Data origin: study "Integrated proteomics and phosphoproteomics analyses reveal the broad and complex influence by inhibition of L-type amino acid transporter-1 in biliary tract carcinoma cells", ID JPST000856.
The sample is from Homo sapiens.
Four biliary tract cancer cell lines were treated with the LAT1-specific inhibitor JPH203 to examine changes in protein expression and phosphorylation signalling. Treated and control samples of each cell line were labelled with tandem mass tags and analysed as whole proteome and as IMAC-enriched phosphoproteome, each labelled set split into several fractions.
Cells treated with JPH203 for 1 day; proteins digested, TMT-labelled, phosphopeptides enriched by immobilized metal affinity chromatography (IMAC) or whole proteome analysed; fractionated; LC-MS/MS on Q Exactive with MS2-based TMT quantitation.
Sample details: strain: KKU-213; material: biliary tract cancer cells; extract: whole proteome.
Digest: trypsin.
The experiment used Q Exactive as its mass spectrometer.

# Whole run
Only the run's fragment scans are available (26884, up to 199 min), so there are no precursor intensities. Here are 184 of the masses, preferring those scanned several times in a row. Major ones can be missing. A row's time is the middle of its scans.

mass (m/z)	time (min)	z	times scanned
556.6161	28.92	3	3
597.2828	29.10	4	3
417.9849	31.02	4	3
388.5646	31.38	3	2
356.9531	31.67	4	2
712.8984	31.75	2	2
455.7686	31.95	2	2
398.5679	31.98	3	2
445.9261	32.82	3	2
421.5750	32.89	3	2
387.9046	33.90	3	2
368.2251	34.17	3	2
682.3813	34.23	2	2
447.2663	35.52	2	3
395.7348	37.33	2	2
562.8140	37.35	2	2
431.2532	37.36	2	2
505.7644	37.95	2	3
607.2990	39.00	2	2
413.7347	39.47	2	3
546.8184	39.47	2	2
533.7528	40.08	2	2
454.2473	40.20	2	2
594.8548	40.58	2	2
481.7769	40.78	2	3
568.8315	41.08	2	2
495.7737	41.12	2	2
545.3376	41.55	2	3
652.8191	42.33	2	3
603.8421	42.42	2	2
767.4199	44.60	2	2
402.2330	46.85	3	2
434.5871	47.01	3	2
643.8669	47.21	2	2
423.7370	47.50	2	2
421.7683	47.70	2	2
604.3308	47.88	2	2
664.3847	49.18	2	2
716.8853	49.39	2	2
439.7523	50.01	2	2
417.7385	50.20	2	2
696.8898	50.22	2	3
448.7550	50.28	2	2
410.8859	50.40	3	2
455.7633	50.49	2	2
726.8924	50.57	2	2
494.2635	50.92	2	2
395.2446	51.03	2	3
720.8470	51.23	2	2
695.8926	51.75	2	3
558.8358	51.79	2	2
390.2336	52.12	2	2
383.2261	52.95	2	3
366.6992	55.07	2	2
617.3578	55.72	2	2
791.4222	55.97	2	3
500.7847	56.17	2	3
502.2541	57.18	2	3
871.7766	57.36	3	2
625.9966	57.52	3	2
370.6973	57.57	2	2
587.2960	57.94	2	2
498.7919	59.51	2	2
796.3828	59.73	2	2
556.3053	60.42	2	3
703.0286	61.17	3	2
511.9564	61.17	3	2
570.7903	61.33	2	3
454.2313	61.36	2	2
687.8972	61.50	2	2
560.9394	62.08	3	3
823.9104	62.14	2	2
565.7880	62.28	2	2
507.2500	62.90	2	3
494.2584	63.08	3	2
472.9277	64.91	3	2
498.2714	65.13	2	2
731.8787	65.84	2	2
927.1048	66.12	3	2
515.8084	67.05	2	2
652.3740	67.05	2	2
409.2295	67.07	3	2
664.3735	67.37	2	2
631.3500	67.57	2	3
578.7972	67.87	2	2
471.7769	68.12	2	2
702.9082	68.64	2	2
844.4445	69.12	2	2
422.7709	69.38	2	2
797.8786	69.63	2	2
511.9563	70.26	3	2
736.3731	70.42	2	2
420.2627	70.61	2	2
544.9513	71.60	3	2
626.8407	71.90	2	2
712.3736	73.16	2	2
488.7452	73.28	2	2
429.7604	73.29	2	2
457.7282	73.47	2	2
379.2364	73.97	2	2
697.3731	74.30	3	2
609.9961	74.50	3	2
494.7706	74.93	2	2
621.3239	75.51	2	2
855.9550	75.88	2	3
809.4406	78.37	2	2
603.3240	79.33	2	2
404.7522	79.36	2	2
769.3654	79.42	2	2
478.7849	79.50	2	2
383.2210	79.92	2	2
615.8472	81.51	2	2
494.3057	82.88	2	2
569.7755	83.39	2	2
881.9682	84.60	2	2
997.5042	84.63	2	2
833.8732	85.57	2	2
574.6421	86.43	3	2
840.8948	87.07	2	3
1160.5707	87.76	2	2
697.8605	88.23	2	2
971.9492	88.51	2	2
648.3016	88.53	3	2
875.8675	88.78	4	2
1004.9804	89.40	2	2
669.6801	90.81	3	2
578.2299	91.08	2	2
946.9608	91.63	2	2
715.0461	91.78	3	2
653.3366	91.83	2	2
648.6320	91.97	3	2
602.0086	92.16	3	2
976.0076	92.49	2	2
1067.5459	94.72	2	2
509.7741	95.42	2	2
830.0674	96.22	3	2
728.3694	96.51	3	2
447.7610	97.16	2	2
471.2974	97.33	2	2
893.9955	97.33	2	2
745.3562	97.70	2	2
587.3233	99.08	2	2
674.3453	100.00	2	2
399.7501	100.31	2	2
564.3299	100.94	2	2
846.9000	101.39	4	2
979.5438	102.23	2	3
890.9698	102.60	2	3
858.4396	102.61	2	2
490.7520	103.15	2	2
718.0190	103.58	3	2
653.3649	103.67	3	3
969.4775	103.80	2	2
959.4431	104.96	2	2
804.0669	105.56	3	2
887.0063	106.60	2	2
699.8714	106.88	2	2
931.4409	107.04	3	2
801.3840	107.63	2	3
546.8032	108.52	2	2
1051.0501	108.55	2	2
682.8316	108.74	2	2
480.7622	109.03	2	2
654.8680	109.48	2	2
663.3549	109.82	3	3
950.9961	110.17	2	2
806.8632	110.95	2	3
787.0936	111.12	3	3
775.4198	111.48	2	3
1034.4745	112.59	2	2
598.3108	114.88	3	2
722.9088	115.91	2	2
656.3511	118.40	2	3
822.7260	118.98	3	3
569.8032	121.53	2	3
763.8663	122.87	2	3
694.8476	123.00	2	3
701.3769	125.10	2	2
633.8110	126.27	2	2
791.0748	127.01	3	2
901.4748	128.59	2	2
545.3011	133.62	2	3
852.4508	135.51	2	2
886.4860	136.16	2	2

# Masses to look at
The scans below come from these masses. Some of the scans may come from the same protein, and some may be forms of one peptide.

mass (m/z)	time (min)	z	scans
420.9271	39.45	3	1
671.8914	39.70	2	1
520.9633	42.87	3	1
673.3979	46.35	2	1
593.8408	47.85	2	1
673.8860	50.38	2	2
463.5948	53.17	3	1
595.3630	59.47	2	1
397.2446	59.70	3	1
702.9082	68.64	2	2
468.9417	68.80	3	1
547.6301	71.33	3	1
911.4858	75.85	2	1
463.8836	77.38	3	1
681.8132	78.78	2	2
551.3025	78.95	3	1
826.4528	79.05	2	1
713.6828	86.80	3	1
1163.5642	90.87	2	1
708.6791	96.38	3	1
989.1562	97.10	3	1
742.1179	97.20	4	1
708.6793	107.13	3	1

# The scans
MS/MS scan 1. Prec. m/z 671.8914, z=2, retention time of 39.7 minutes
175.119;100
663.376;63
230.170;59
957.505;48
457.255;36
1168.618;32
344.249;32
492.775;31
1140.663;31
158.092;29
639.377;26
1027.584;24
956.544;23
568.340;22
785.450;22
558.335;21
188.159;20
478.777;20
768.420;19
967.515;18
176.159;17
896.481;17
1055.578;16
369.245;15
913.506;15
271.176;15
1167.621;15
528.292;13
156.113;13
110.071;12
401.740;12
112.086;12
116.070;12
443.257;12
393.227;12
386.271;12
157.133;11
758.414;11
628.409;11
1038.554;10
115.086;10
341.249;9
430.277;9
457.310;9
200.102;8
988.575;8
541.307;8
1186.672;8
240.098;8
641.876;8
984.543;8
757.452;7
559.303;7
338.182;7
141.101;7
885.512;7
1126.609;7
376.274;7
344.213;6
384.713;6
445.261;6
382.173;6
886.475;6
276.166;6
Annotation:
ion	m/z
imm R-NH3	112.086
y1-NH3	158.092
y1	175.119
internal AQ	200.102
cleaved tag	230.170
y2-NH3	271.176
b5-NH3^2+	384.713
b1	386.271
b5^2+	393.227
y4	430.277
b6^2+	457.255
b2	457.310
b7^2+	492.775
b8^2+	528.292
y5-NH3	541.307
y5	558.335
b3-NH3	568.340
b4-NH3	639.377
p-NH3^2+	663.376
a5	757.452
y7	758.414
b5-NH3	768.420
b5	785.450
a6	885.512
y8	886.475
b6-NH3	896.481
b6	913.506
a7	956.544
y9	957.505
b7-NH3	967.515
b7	984.543
a8	1027.584
b8-NH3	1038.554
b8	1055.578
Sequence: [TMT6plex]-RAQAEQAALR
Est. probability: 0.99
Next best: nothing close

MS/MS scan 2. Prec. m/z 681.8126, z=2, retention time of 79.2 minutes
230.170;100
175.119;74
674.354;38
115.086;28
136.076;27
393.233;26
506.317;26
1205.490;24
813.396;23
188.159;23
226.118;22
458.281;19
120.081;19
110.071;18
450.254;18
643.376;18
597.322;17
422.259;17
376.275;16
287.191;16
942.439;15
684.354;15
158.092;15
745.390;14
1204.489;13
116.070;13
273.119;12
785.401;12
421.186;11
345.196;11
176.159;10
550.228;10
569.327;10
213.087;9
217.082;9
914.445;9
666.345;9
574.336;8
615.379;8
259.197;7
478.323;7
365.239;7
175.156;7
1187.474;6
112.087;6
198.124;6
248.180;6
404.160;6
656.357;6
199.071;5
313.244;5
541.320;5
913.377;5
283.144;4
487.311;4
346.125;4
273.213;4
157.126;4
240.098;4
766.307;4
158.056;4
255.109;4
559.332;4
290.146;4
Annotation:
ion	m/z
imm R-NH3	112.087
imm F	120.081
imm Y	136.076
y1-NH3	158.092
y1	175.119
cleaved tag	230.170
a1	259.197
y2-NH3	273.119
b1	287.191
y2	290.146
internal SEE	346.125
y3-NH3	404.160
y3	421.186
a2	422.259
b2	450.254
y4	550.228
a3	569.327
b3	597.322
a4	656.357
b4-H2O	666.345
b4	684.354
y6	766.307
a5	785.401
b5	813.396
y7	913.377
a6	914.445
b6	942.439
Sequence: [TMT6plex]-GYFSEEMN[Deamidated]R
Est. probability: 0.99
Next best: nothing close

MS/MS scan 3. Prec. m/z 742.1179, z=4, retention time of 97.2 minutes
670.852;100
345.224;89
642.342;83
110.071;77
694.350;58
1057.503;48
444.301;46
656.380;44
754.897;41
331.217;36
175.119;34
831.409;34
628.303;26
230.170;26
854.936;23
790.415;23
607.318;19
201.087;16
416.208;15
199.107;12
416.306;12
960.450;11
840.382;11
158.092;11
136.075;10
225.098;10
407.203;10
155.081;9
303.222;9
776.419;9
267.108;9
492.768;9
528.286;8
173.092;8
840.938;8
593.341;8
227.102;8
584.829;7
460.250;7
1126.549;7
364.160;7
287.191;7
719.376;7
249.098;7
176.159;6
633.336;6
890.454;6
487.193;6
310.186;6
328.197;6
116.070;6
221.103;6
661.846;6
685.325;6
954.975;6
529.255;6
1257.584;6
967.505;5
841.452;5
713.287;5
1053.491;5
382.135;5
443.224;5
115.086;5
Annotation:
ion	m/z
imm H	110.071
internal GP	155.081
y1-NH3	158.092
internal AE-CO	173.092
y1	175.119
internal EP-CO	199.107
internal AE	201.087
internal HS	225.098
internal EP	227.102
cleaved tag	230.170
internal EH-H2O	249.098
internal EH	267.108
a1	303.222
y3-NH3	328.197
b1	331.217
y3	345.224
internal PEH	364.160
y7-H2O^2+	407.203
y7^2+	416.208
a2	416.306
y4-NH3	443.224
b2	444.301
y4	460.250
internal HSFD	487.193
b7^2+	492.768
b8^2+	528.286
y9^2+	529.255
b9^2+	584.829
y5	607.318
b10-H2O^2+	633.336
b10^2+	642.342
b4	656.380
b11-H2O^2+	661.846
b11^2+	670.852
y6	694.350
internal PEHSFD	713.287
b12^2+	719.376
b13^2+	754.897
b14^2+	790.415
y7	831.409
b15^2+	854.936
b16^2+	890.454
b17^2+	954.975
y8	960.450
b7-NH3	967.505
y9	1057.503
y11	1257.584
Sequence: [TMT6plex]-TLPN[Deamidated]GRDALDGPAAEAEPEHSFDGLR
Est. probability: 0.98
Next best: nothing close

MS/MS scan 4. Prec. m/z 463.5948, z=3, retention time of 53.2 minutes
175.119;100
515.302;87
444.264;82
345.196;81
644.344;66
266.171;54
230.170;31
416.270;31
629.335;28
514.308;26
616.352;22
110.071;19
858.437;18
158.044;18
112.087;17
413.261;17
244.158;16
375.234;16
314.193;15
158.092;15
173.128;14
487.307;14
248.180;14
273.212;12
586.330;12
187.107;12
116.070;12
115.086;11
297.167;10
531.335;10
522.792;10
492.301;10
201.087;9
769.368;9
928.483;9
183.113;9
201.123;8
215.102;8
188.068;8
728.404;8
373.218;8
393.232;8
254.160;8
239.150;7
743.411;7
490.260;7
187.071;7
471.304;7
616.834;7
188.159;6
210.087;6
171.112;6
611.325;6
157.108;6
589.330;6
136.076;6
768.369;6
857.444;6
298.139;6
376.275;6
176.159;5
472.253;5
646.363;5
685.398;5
Annotation:
ion	m/z
imm R-NH3	112.087
y1-H2O	157.108
y1-NH3	158.092
internal VA	171.112
internal TV-CO	173.128
y1	175.119
internal TV-H2O	183.113
internal VD-CO	187.107
internal AE	201.087
internal TV	201.123
internal VD	215.102
cleaved tag	230.170
y4^2+	266.171
y2-NH3	314.193
b1	345.196
y6^2+	373.218
y3-NH3	413.261
a2	416.270
b2	444.264
internal DTVR	472.253
a3	487.307
y4-NH3	514.308
b3	515.302
y9^2+	522.792
y4	531.335
a4	616.352
y5-NH3	629.335
b4	644.344
y5	646.363
y6-NH3	728.404
b5	743.411
y7-NH3	857.444
b6	858.437
y8-NH3	928.483
Sequence: [TMT6plex]-DVAEVDTVRR
Est. probability: 0.99
Next best: nothing close

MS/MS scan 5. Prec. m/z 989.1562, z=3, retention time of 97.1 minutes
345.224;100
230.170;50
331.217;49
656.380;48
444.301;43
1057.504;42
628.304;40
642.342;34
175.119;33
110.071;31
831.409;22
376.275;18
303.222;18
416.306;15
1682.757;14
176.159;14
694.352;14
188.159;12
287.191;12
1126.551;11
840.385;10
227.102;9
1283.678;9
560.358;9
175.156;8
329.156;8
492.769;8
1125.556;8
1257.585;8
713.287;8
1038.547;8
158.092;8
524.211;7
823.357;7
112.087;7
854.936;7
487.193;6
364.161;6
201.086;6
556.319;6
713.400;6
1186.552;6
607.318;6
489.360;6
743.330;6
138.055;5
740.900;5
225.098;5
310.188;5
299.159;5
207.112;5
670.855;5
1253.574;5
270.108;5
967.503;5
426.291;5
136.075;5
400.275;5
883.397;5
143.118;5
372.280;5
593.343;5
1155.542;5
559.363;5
The same neutral mass as scan 3, at another charge and at about the same time. Recurring here: scan 3's b15^2+, y1, y3, y5, y6, y7, y9 and y11.
Annotation:
ion	m/z
imm H	110.071
imm R-NH3	112.087
y1-NH3	158.092
y1	175.119
internal AE	201.086
internal HS	225.098
internal EP	227.102
cleaved tag	230.170
internal PN[Deamidated]G	270.108
a1	303.222
internal N[Deamidated]GR	329.156
b1	331.217
y3	345.224
internal PEH	364.161
a2	416.306
b2-H2O	426.291
b2	444.301
internal HSFD	487.193
b7^2+	492.769
y5	607.318
b10^2+	642.342
b4	656.380
b11^2+	670.855
y6	694.352
internal PEHSFD	713.287
b5	713.400
y7	831.409
b15^2+	854.936
b7-NH3	967.503
b8-NH3	1038.547
y9	1057.504
y22^2+	1155.542
y10	1186.552
y11	1257.585
b10	1283.678
Sequence: [TMT6plex]-TLPN[Deamidated]GRDALDGPAAEAEPEHSFDGLR
Est. probability: 0.99
Next best: nothing close

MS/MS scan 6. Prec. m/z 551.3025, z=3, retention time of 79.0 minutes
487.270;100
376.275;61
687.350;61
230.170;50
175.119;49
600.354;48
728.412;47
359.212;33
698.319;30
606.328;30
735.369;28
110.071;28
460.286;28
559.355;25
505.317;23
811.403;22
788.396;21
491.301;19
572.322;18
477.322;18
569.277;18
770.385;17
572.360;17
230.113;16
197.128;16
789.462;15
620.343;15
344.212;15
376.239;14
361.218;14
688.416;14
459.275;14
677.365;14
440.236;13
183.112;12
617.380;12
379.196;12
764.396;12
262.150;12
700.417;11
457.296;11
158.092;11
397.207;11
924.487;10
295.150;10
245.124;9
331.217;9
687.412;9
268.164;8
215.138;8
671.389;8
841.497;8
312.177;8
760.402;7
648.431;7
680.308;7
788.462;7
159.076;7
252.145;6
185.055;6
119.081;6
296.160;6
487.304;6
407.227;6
Annotation:
ion	m/z
imm H	110.071
y1-NH3	158.092
y1	175.119
cleaved tag	230.170
y2-NH3	295.150
y2	312.177
a1	331.217
b1	359.212
y3	440.236
a2	459.275
b2	487.270
y4	569.277
a3	572.360
b3	600.354
y5-H2O	680.308
y5	698.319
a4	700.417
b4	728.412
y6	811.403
b5	841.497
y7	924.487
Sequence: [TMT6plex]-EQLQLLEEQHR
Est. probability: 0.99
Next best: nothing close

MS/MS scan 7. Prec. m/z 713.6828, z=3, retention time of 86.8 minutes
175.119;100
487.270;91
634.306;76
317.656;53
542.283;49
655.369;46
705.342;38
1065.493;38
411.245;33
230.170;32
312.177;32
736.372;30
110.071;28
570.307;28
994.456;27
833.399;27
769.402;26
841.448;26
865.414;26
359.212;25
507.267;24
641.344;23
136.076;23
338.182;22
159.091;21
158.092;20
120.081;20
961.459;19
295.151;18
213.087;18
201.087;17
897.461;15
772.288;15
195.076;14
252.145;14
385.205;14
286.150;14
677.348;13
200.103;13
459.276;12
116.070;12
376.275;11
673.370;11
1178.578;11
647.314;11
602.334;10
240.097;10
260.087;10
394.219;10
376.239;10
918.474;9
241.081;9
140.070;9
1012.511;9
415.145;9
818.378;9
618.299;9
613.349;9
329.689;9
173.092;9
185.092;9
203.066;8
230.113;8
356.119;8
Annotation:
ion	m/z
imm F	120.081
y1-NH3	158.092
internal AE-CO	173.092
y1	175.119
internal AQ	200.103
internal AE	201.087
internal TQ	230.113
cleaved tag	230.170
y2-NH3	286.150
b1	359.212
a2	459.276
b2	487.270
y4	507.267
b3-CH4SO	570.307
y5-NH3	618.299
b3	634.306
b4-CH4SO	641.344
a4	677.348
b4	705.342
y6	736.372
b5-CH4SO	769.402
y14-NH3^2+	818.378
b5	833.399
y7	865.414
b6-CH4SO	897.461
b6	961.459
y8	994.456
y9	1065.493
y10	1178.578
Sequence: [TMT6plex]-EQM[Oxidation]AQQLAEETQGFQR
Est. probability: 0.99
Next best: nothing close

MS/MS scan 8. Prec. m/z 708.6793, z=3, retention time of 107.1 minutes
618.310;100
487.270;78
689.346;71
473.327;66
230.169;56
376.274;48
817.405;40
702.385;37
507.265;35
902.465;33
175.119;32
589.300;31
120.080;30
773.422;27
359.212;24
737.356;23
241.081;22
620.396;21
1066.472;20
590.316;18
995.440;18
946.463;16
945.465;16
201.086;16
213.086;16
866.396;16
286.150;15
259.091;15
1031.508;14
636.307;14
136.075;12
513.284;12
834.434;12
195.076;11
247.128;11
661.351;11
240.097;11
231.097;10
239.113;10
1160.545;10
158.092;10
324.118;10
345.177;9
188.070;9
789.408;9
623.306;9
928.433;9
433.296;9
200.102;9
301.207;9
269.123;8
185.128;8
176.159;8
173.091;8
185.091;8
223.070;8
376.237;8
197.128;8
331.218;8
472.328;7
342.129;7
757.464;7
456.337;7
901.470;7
Compared with scan 7, this peptide measures about 15.01 Da lighter. The peaks in common include that scan's b1, b2, y1 and y4.
Annotation:
ion	m/z
imm F	120.080
y1-NH3	158.092
internal AE-CO	173.091
y1	175.119
internal LA	185.128
internal AQ	200.102
internal AE	201.086
internal ET-H2O	213.086
cleaved tag	230.169
internal ET	231.097
internal EE-H2O	241.081
internal EE	259.091
y2-NH3	286.150
a1	331.218
b1	359.212
b2	487.270
y4	507.265
a3	590.316
b3	618.310
y5	636.307
a4	661.351
b4	689.346
y6	737.356
a5	789.408
b5	817.405
y7	866.396
b6-NH3	928.433
b6	945.465
b6 isotope	946.463
y8	995.440
y9	1066.472
Sequence: [TMT6plex]-EQMAQQLAEETQ[Deamidated]GFQR
Est. probability: 0.99
Next best: nothing close

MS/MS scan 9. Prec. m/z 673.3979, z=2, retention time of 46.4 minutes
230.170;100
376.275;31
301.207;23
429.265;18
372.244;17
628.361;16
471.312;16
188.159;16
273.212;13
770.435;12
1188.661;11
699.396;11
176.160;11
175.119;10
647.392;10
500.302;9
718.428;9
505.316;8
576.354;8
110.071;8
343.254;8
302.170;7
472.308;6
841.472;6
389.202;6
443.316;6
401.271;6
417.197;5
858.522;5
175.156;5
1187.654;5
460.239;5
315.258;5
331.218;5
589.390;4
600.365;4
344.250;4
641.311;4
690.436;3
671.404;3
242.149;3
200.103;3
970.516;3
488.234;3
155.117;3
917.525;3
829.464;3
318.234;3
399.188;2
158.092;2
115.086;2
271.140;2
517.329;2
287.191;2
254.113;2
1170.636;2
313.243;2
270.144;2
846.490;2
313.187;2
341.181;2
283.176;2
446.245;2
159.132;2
Annotation:
ion	m/z
cleaved tag	230.170
internal AQA	271.140
a1	273.212
b1	301.207
y1	376.275
a2	401.271
b2	429.265
a3	472.308
b3	500.302
y2	505.316
y3	576.354
a4	600.365
b4	628.361
y4	647.392
a5	671.404
b5	699.396
y5	718.428
b6	770.435
y6-NH3	829.464
b7	841.472
y6	846.490
y7	917.525
b8	970.516
Sequence: [TMT6plex]-AQAQAAAEK[TMT6plex]
Est. probability: 0.99
Next best: nothing close

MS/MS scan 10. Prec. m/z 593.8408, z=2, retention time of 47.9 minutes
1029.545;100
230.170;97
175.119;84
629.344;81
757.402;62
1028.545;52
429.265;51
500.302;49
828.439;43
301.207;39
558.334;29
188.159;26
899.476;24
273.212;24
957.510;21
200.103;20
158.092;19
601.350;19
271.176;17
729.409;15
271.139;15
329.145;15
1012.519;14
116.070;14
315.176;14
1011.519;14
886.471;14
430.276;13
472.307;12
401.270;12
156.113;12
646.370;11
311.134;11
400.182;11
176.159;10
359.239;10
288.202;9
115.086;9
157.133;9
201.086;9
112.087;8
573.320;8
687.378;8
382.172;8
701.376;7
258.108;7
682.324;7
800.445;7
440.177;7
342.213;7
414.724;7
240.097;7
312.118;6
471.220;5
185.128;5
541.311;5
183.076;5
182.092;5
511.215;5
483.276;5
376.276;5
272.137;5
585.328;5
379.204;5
Against scan 1, this peptide measures about 156.10 Da lighter. The peaks in common include that scan's y1, y4, y5 and y8. Shifted by that mass: scan 1's b2 to 301.207 (b1 here), b5 to 629.344 (b4 here), b6 to 757.402 (b5 here), b7 to 828.439 (b6 here), b8 to 899.476 (b7 here).
Annotation:
ion	m/z
imm R-NH3	112.087
internal AL-CO	157.133
y1-NH3	158.092
y1	175.119
internal AE-H2O	183.076
internal AL	185.128
internal QA	200.103
internal AE	201.086
cleaved tag	230.170
internal EQ-H2O	240.097
internal EQ	258.108
internal QAA	271.139
y2-NH3	271.176
a1	273.212
y2	288.202
b1	301.207
internal QAE-H2O	311.134
internal QAE	329.145
y3-NH3	342.213
y3	359.239
internal AEQA	400.182
a2	401.270
b2	429.265
y4	430.276
a3	472.307
b3-NH3	483.276
b3	500.302
y5-NH3	541.311
y5	558.334
p-NH3^2+	585.328
a4	601.350
b4	629.344
y6	687.378
a5	729.409
b5	757.402
a6	800.445
b6	828.439
y8	886.471
b7	899.476
Sequence: [TMT6plex]-AQAEQAALR
Est. probability: 0.99
Next best: nothing close

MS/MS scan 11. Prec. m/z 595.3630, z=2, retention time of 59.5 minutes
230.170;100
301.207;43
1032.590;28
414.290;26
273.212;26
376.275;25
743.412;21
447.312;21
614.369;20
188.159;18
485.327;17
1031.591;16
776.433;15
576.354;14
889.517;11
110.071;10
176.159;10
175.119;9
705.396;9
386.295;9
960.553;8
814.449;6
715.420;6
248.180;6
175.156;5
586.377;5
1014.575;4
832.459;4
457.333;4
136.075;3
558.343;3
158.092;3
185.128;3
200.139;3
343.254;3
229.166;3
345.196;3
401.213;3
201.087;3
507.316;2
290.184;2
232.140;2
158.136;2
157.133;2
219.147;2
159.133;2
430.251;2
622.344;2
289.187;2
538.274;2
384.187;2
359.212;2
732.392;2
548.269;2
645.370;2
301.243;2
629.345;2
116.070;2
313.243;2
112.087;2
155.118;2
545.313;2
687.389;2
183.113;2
Annotation:
ion	m/z
internal LA-CO	157.133
internal LA	185.128
internal AE	201.087
cleaved tag	230.170
a1	273.212
b1	301.207
y1	376.275
a2	386.295
b2	414.290
y2	447.312
a3	457.333
b3	485.327
y3-H2O	558.343
y3	576.354
a4	586.377
b4	614.369
y4-H2O	687.389
y4	705.396
a5	715.420
b5	743.412
y5	776.433
b6	814.449
y6	889.517
Sequence: [TMT6plex]-ALAEEAK[TMT6plex]
Est. probability: 0.98
Next best: nothing close

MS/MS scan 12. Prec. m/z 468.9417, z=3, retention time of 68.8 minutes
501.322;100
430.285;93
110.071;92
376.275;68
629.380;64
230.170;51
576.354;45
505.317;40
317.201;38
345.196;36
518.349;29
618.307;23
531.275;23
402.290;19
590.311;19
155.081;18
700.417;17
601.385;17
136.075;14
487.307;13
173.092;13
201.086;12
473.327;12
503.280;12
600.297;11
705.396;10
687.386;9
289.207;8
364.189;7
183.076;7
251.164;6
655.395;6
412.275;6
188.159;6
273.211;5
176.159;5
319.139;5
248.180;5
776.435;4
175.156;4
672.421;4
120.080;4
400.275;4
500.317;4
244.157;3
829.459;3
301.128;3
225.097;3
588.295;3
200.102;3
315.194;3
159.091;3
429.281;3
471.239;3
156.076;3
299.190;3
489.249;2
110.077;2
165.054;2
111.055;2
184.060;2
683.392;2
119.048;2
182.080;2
Annotation:
ion	m/z
internal AE-CO	173.092
internal AE-H2O	183.076
internal AQ	200.102
internal AE	201.086
cleaved tag	230.170
y2-H2O^2+	244.157
a1	289.207
b1	317.201
y1	376.275
a2	402.290
b2-H2O	412.275
b2	430.285
a3	473.327
y2-H2O	487.307
b3	501.322
y2	505.317
y3	576.354
a4	601.385
b4	629.380
a5	672.421
b5-NH3	683.392
y4-H2O	687.386
b5	700.417
y4	705.396
y5	776.435
b6	829.459
Sequence: [TMT6plex]-SLAQAEAEK[TMT6plex]
Est. probability: 0.99
Next best: nothing close

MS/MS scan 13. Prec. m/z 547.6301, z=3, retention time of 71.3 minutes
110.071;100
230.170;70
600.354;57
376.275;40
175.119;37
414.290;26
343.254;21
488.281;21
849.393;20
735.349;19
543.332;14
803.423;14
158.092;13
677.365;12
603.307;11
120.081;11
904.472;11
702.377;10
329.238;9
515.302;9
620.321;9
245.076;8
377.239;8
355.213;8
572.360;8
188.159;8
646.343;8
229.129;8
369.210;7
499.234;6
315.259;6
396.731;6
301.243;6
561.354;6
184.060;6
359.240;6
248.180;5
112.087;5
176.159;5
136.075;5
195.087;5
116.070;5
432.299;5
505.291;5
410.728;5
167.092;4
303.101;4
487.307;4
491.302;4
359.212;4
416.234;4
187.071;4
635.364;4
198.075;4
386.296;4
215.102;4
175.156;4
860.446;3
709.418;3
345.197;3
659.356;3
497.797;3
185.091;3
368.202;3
Annotation:
ion	m/z
imm H	110.071
imm R-NH3	112.087
y1-NH3	158.092
internal GH-CO	167.092
y1	175.119
internal Q[Deamidated]G	187.071
internal GH	195.087
internal VD	215.102
y2-NH3	229.129
cleaved tag	230.170
internal DE	245.076
a1	315.259
b1	343.254
y3	359.240
b5^2+	369.210
a2	386.296
b6-H2O^2+	410.728
b2	414.290
y4	488.281
b3	543.332
a4	572.360
b4	600.354
y5	603.307
y6	702.377
y7	803.423
y8	904.472
Sequence: [TMT6plex]-LAQ[Deamidated]GHTTVDELAR
Est. probability: 0.99
Next best: nothing close

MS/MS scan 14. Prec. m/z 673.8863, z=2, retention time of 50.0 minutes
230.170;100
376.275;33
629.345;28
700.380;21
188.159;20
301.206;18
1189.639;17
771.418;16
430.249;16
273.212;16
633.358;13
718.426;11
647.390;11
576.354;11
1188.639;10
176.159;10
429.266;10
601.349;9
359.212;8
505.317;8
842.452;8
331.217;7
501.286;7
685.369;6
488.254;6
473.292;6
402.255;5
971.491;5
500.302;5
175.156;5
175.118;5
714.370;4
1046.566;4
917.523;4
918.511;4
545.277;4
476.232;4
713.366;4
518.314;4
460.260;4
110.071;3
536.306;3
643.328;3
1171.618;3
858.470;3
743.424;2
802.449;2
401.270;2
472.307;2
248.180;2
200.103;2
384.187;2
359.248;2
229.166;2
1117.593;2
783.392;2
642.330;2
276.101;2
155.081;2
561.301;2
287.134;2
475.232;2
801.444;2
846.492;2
Relative to scan 9, the neutral mass is about 0.98 Da heavier. Recurring here: that scan's b1, y1, y2, y3, y4, y5, y6 and y7. Moved by the same mass: scan 9's b2 to 430.249, b3 to 501.286, b4 to 629.345, b5 to 700.380, b6 to 771.418.
Annotation:
ion	m/z
internal AQ	200.103
cleaved tag	230.170
a1	273.212
b1	301.206
y1-NH3	359.248
y1	376.275
a2	402.255
b2	430.249
a3	473.292
b3	501.286
y2	505.317
y3	576.354
a4	601.349
b4	629.345
y4	647.390
b5	700.380
y5	718.426
a6	743.424
b6	771.418
b7	842.452
y6	846.492
y7	917.523
b8	971.491
y8	1046.566
Sequence: [TMT6plex]-AQ[Deamidated]AQAAAEK[TMT6plex]
Est. probability: 0.95
Next best: nothing close

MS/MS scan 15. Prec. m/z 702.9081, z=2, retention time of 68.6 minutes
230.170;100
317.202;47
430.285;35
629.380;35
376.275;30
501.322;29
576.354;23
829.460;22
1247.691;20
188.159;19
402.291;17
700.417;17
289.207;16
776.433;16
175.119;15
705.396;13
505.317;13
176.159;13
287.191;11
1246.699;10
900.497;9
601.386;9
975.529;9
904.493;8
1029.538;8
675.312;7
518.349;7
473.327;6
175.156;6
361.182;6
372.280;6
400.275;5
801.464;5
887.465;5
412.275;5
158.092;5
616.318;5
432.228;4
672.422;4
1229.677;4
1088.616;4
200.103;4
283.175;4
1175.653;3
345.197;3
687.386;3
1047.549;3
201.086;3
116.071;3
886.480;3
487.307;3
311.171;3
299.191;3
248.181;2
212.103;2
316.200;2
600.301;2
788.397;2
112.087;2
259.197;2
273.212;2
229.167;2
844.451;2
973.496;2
The same neutral mass as scan 12, at another charge and at about the same time. Recurring here: that scan's b4, b5, b6, y1, y2, y3, y4 and y5.
Annotation:
ion	m/z
internal AQ	200.103
internal AE	201.086
cleaved tag	230.170
a1	289.207
b1	317.202
y1	376.275
a2	402.291
b2-H2O	412.275
b2	430.285
a3	473.327
y2-H2O	487.307
b3	501.322
y2	505.317
y3	576.354
a4	601.386
b4	629.380
a5	672.422
y4-H2O	687.386
b5	700.417
y4	705.396
y5	776.433
a6	801.464
b6	829.460
y6-H2O	886.480
y6-NH3	887.465
b7	900.497
y6	904.493
y7	975.529
b8	1029.538
y8	1088.616
Sequence: [TMT6plex]-SLAQAEAEK[TMT6plex]
Est. probability: 0.99
Next best: nothing close

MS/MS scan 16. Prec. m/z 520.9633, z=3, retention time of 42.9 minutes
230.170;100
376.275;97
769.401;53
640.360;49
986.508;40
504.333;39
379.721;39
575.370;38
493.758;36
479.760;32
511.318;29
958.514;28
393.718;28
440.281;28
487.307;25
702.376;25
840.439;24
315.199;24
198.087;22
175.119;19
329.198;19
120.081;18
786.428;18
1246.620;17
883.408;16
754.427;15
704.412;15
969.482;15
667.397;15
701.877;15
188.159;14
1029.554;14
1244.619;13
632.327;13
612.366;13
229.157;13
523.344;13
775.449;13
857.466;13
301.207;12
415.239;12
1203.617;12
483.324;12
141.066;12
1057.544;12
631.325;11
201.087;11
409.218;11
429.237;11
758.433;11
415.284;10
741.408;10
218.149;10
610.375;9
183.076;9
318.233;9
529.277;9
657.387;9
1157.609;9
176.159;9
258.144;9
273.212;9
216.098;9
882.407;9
Annotation:
ion	m/z
internal AE-H2O	183.076
internal AE	201.087
b2^2+	229.157
cleaved tag	230.170
a1	273.212
b1	301.207
b4^2+	329.198
y1	376.275
b5^2+	393.718
b6^2+	429.237
b2-NH3	440.281
y2-NH3	487.307
b7^2+	493.758
y2	504.333
b3-NH3	511.318
b8^2+	529.277
y3	575.370
b4-NH3	640.360
b4	657.387
y4	704.412
a5	758.433
b5-NH3	769.401
y5	775.449
b5	786.428
b6-NH3	840.439
b6	857.466
a7	958.514
b7-NH3	969.482
b7	986.508
a8	1029.554
b8	1057.544
Sequence: [TMT6plex]-ARAEEAEAQK[TMT6plex]
Est. probability: 0.99
Next best: nothing close

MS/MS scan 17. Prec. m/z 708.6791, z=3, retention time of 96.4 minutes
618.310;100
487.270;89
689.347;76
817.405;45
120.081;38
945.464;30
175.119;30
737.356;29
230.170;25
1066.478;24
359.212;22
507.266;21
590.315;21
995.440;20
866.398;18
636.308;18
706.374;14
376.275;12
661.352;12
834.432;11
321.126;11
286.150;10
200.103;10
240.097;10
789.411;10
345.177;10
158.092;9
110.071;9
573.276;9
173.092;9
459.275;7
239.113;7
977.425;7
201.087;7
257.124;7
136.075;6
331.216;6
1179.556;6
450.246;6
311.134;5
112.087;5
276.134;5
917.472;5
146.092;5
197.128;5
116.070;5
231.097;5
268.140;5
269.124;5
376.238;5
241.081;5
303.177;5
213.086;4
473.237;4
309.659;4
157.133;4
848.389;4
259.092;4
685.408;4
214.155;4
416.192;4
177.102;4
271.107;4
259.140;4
The same precursor as scan 8, but 11 min earlier. Recurring here: that scan's b6, y1, y4, y5, y6, y7, y8 and y9.
Annotation:
ion	m/z
imm R-NH3	112.087
imm F	120.081
y1-NH3	158.092
internal AE-CO	173.092
y1	175.119
internal AQ	200.103
internal AE	201.087
internal ET-H2O	213.086
cleaved tag	230.170
internal ET	231.097
internal EE-H2O	241.081
internal QQ	257.124
internal EE	259.092
internal FQ	276.134
y2-NH3	286.150
y2	303.177
a1	331.216
b1	359.212
y3	450.246
a2	459.275
b2	487.270
y4	507.266
a3	590.315
b3	618.310
y5	636.308
a4	661.352
b4	689.347
y6	737.356
a5	789.411
b5	817.405
y7-H2O	848.389
y7	866.398
a6	917.472
b6	945.464
y8-H2O	977.425
y8	995.440
y9	1066.478
y10	1179.556
Sequence: [TMT6plex]-EQMAQQLAEETQ[Deamidated]GFQR
Est. probability: 0.99
Next best: nothing close

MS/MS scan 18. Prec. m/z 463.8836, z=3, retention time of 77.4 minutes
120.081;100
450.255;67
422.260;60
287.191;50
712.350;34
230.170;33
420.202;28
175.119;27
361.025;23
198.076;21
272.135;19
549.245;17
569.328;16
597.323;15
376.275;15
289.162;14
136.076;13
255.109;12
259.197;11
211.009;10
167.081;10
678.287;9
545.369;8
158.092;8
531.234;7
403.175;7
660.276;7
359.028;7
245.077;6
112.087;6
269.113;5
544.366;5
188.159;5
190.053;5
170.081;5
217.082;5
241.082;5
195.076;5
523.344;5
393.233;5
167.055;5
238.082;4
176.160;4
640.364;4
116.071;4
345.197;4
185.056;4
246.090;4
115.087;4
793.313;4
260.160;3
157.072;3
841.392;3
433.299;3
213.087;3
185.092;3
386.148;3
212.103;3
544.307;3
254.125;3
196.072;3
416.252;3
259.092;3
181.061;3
Annotation:
ion	m/z
imm R-NH3	112.087
imm F	120.081
imm Y	136.076
y1-NH3	158.092
y1	175.119
internal DE-CO	217.082
cleaved tag	230.170
internal EE-H2O	241.082
internal DE	245.077
internal MN	246.090
internal EE	259.092
a1	259.197
y2-NH3	272.135
b1	287.191
y2	289.162
y3-NH3	403.175
y3	420.202
a2	422.260
b2	450.255
y4-H2O	531.234
y4	549.245
a3	569.328
b3	597.323
y5-H2O	660.276
y5	678.287
b4	712.350
y6	793.313
b5	841.392
Sequence: [TMT6plex]-GYFDEEMNR
Est. probability: 0.99
Next best: nothing close

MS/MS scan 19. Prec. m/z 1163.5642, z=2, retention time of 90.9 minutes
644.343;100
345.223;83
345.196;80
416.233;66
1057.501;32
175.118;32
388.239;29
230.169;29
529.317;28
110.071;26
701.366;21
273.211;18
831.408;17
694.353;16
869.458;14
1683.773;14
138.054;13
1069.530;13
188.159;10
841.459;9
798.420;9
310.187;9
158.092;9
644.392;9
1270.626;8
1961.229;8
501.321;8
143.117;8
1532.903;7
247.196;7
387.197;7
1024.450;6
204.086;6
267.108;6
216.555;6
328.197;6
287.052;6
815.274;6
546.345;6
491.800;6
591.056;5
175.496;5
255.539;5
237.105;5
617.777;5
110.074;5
Against scan 3, the neutral mass is about 639.33 Da lighter. Shared peaks include scan 3's y1, y3, y6, y7 and y9.
Annotation:
ion	m/z
imm H	110.071
y1-NH3	158.092
y1	175.118
cleaved tag	230.169
internal EH	267.108
y3-NH3	328.197
b1	345.196
y3	345.223
a2	388.239
b2	416.233
a3	501.321
b3	529.317
b4	644.343
y6	694.353
b5	701.366
b6	798.420
y7	831.408
a7	841.459
b7	869.458
y9	1057.501
b9	1069.530
Sequence: [TMT6plex]-DALDGPAAEAEPEHSFDGLR
Est. probability: 0.99
Next best: nothing close

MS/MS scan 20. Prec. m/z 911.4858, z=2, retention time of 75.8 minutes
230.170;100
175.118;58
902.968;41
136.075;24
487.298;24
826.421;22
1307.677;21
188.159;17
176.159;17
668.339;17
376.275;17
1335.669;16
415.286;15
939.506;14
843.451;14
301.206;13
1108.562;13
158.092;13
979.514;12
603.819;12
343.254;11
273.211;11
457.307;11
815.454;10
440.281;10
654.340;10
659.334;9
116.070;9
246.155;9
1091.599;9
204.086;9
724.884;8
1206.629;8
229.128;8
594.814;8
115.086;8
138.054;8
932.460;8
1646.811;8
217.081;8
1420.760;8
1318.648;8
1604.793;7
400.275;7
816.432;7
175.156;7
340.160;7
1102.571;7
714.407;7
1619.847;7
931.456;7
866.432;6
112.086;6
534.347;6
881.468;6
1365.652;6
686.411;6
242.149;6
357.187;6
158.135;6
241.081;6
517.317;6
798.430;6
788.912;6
Annotation:
ion	m/z
imm R-NH3	112.086
imm Y	136.075
y1-NH3	158.092
y1	175.118
internal SE	217.081
y2-NH3	229.128
cleaved tag	230.170
internal LQ	242.149
y2	246.155
a1	273.211
b1	301.206
y3-NH3	357.187
b2-NH3	440.281
b2	457.307
y4	487.298
b8-H2O^2+	594.814
b8^2+	603.819
b9-H2O^2+	659.334
b9^2+	668.339
a4	686.411
b4	714.407
b10^2+	724.884
b11^2+	788.912
a5	815.454
b5-NH3	826.421
b5	843.451
y7	866.432
p-NH3^2+	902.968
b6-NH3	939.506
y8	979.514
b7-NH3	1102.571
y9	1108.562
b8	1206.629
a9	1307.677
b9-NH3	1318.648
b9	1335.669
y11	1365.652
Sequence: [TMT6plex]-ARQEELYSELQAR
Est. probability: 0.99
Next best: nothing close

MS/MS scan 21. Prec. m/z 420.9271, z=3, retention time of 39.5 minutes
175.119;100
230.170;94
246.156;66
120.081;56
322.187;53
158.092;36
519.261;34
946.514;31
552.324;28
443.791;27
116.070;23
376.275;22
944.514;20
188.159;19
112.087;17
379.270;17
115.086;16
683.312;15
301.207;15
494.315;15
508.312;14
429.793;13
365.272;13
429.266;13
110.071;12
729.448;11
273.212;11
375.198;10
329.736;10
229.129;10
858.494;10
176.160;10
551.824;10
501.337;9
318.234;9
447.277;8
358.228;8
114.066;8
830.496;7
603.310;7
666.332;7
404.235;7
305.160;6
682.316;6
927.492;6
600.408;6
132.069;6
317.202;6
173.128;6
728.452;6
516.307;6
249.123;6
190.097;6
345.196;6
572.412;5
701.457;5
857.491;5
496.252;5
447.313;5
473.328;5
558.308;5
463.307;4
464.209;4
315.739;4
Annotation:
ion	m/z
imm R-NH3	112.087
y1-NH3	158.092
y1	175.119
y2-NH3	229.129
cleaved tag	230.170
y2	246.156
a1	273.212
b1	301.207
b2^2+	329.736
y3	375.198
b3^2+	379.270
b4^2+	443.791
b5^2+	508.312
y5	603.310
Sequence: [TMT6plex]-AK[TMT6plex]VEEAR
Est. probability: 0.98
Next best: nothing close

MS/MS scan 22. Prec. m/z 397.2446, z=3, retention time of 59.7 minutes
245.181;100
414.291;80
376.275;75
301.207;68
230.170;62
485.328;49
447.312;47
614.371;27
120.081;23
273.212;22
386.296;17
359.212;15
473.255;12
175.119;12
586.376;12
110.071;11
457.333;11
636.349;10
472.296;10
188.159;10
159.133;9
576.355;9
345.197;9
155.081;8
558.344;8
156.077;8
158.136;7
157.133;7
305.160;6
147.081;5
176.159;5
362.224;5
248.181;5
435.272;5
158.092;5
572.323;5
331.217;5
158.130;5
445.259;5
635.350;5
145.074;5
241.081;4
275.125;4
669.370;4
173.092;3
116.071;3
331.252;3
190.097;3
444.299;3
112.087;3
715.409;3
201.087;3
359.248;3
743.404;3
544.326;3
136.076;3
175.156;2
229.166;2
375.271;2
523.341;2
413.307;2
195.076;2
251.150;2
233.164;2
Same neutral mass as scan 11, at another charge and at about the same time. The peaks in common include that scan's b1, b2, b3, b4, y1, y2 and y3.
Annotation:
ion	m/z
internal AE-CO	173.092
internal AE	201.087
cleaved tag	230.170
a1	273.212
b1	301.207
y1-NH3	359.248
y1	376.275
a2	386.296
b2	414.291
y6^2+	445.259
y2	447.312
a3	457.333
b3	485.328
y3-H2O	558.344
y3	576.355
a4	586.376
b4	614.371
Sequence: [TMT6plex]-ALAEEAK[TMT6plex]
Est. probability: 0.99
Next best: nothing close

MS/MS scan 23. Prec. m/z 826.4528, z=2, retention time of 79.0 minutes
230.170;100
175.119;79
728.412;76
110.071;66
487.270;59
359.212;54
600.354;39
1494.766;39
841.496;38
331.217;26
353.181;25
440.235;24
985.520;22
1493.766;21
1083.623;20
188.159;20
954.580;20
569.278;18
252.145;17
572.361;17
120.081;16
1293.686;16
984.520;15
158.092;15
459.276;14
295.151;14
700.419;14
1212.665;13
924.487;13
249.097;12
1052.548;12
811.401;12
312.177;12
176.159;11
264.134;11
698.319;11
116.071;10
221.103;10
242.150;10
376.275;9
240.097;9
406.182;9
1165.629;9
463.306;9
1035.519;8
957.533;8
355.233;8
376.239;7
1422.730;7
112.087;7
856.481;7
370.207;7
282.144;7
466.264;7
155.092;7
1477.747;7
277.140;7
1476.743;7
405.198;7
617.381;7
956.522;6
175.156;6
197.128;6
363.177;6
The same neutral mass as scan 6, in a different charge state and at about the same time. Recurring here: that scan's b5, y1, y2, y3, y4, y5, y6 and y7.
Annotation:
ion	m/z
imm H	110.071
imm R-NH3	112.087
y1-NH3	158.092
y1	175.119
cleaved tag	230.170
internal QL	242.150
y2-NH3	295.151
y2	312.177
a1	331.217
internal LQL	355.233
b1	359.212
internal QLQ	370.207
y3	440.235
a2	459.276
b2	487.270
y4	569.278
a3	572.361
b3	600.354
y5	698.319
a4	700.419
b4	728.412
y6	811.401
b5	841.496
y7	924.487
b6	954.580
y8-NH3	1035.519
y8	1052.548
b7	1083.623
y9	1165.629
b8	1212.665
y10	1293.686
Sequence: [TMT6plex]-EQLQLLEEQHR
Est. probability: 0.99
Next best: nothing close

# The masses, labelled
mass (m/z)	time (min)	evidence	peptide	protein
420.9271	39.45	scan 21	[TMT6plex]-AK[TMT6plex]VEEAR	PLEC (or a close relative)
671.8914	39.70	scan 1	[TMT6plex]-RAQAEQAALR	PLEC
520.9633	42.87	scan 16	[TMT6plex]-ARAEEAEAQK[TMT6plex]	PLEC
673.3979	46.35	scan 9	[TMT6plex]-AQAQAAAEK[TMT6plex]	PLEC
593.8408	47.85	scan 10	[TMT6plex]-AQAEQAALR	PLEC
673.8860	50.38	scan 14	[TMT6plex]-AQ[Deamidated]AQAAAEK[TMT6plex]	PLEC
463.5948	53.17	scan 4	[TMT6plex]-DVAEVDTVRR	PLEC
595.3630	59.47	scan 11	[TMT6plex]-ALAEEAK[TMT6plex]	PLEC
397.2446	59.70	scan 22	[TMT6plex]-ALAEEAK[TMT6plex]	PLEC
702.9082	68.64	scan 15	[TMT6plex]-SLAQAEAEK[TMT6plex]	PLEC
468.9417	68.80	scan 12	[TMT6plex]-SLAQAEAEK[TMT6plex]	PLEC
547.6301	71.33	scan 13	[TMT6plex]-LAQ[Deamidated]GHTTVDELAR	PLEC
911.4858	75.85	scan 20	[TMT6plex]-ARQEELYSELQAR	PLEC
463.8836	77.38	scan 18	[TMT6plex]-GYFDEEMNR	PLEC (or a close relative)
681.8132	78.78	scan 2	[TMT6plex]-GYFSEEMN[Deamidated]R	PLEC
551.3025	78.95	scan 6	[TMT6plex]-EQLQLLEEQHR	PLEC
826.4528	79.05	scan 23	[TMT6plex]-EQLQLLEEQHR	PLEC
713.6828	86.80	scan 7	[TMT6plex]-EQM[Oxidation]AQQLAEETQGFQR	PLEC
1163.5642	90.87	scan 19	[TMT6plex]-DALDGPAAEAEPEHSFDGLR	PLEC
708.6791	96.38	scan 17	[TMT6plex]-EQMAQQLAEETQ[Deamidated]GFQR	PLEC
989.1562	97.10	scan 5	[TMT6plex]-TLPN[Deamidated]GRDALDGPAAEAEPEHSFDGLR	PLEC
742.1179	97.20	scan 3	[TMT6plex]-TLPN[Deamidated]GRDALDGPAAEAEPEHSFDGLR	PLEC
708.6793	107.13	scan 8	[TMT6plex]-EQMAQQLAEETQ[Deamidated]GFQR	PLEC

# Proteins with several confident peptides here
- Scans 1, 2, 3, 4, 5, 6, 7, 8, 9, 10, 11, 12, 13, 14, 15, 16, 17, 18, 19, 20, 21, 22 and 23: 16 peptides of Plectin (PLEC, Q15149). These scans cover residues 1617-1626, 1793-1801, 1945-1951, 2153-2159, 2266-2274, 2286-2295, 2488-2503, 2733-2743, 2762-2787, 2809-2821, 2970-2978, 3146-3155, 3356-3368 and 3629-3637 of its 4684 residues. 2 of the peptides could also come from a close relative.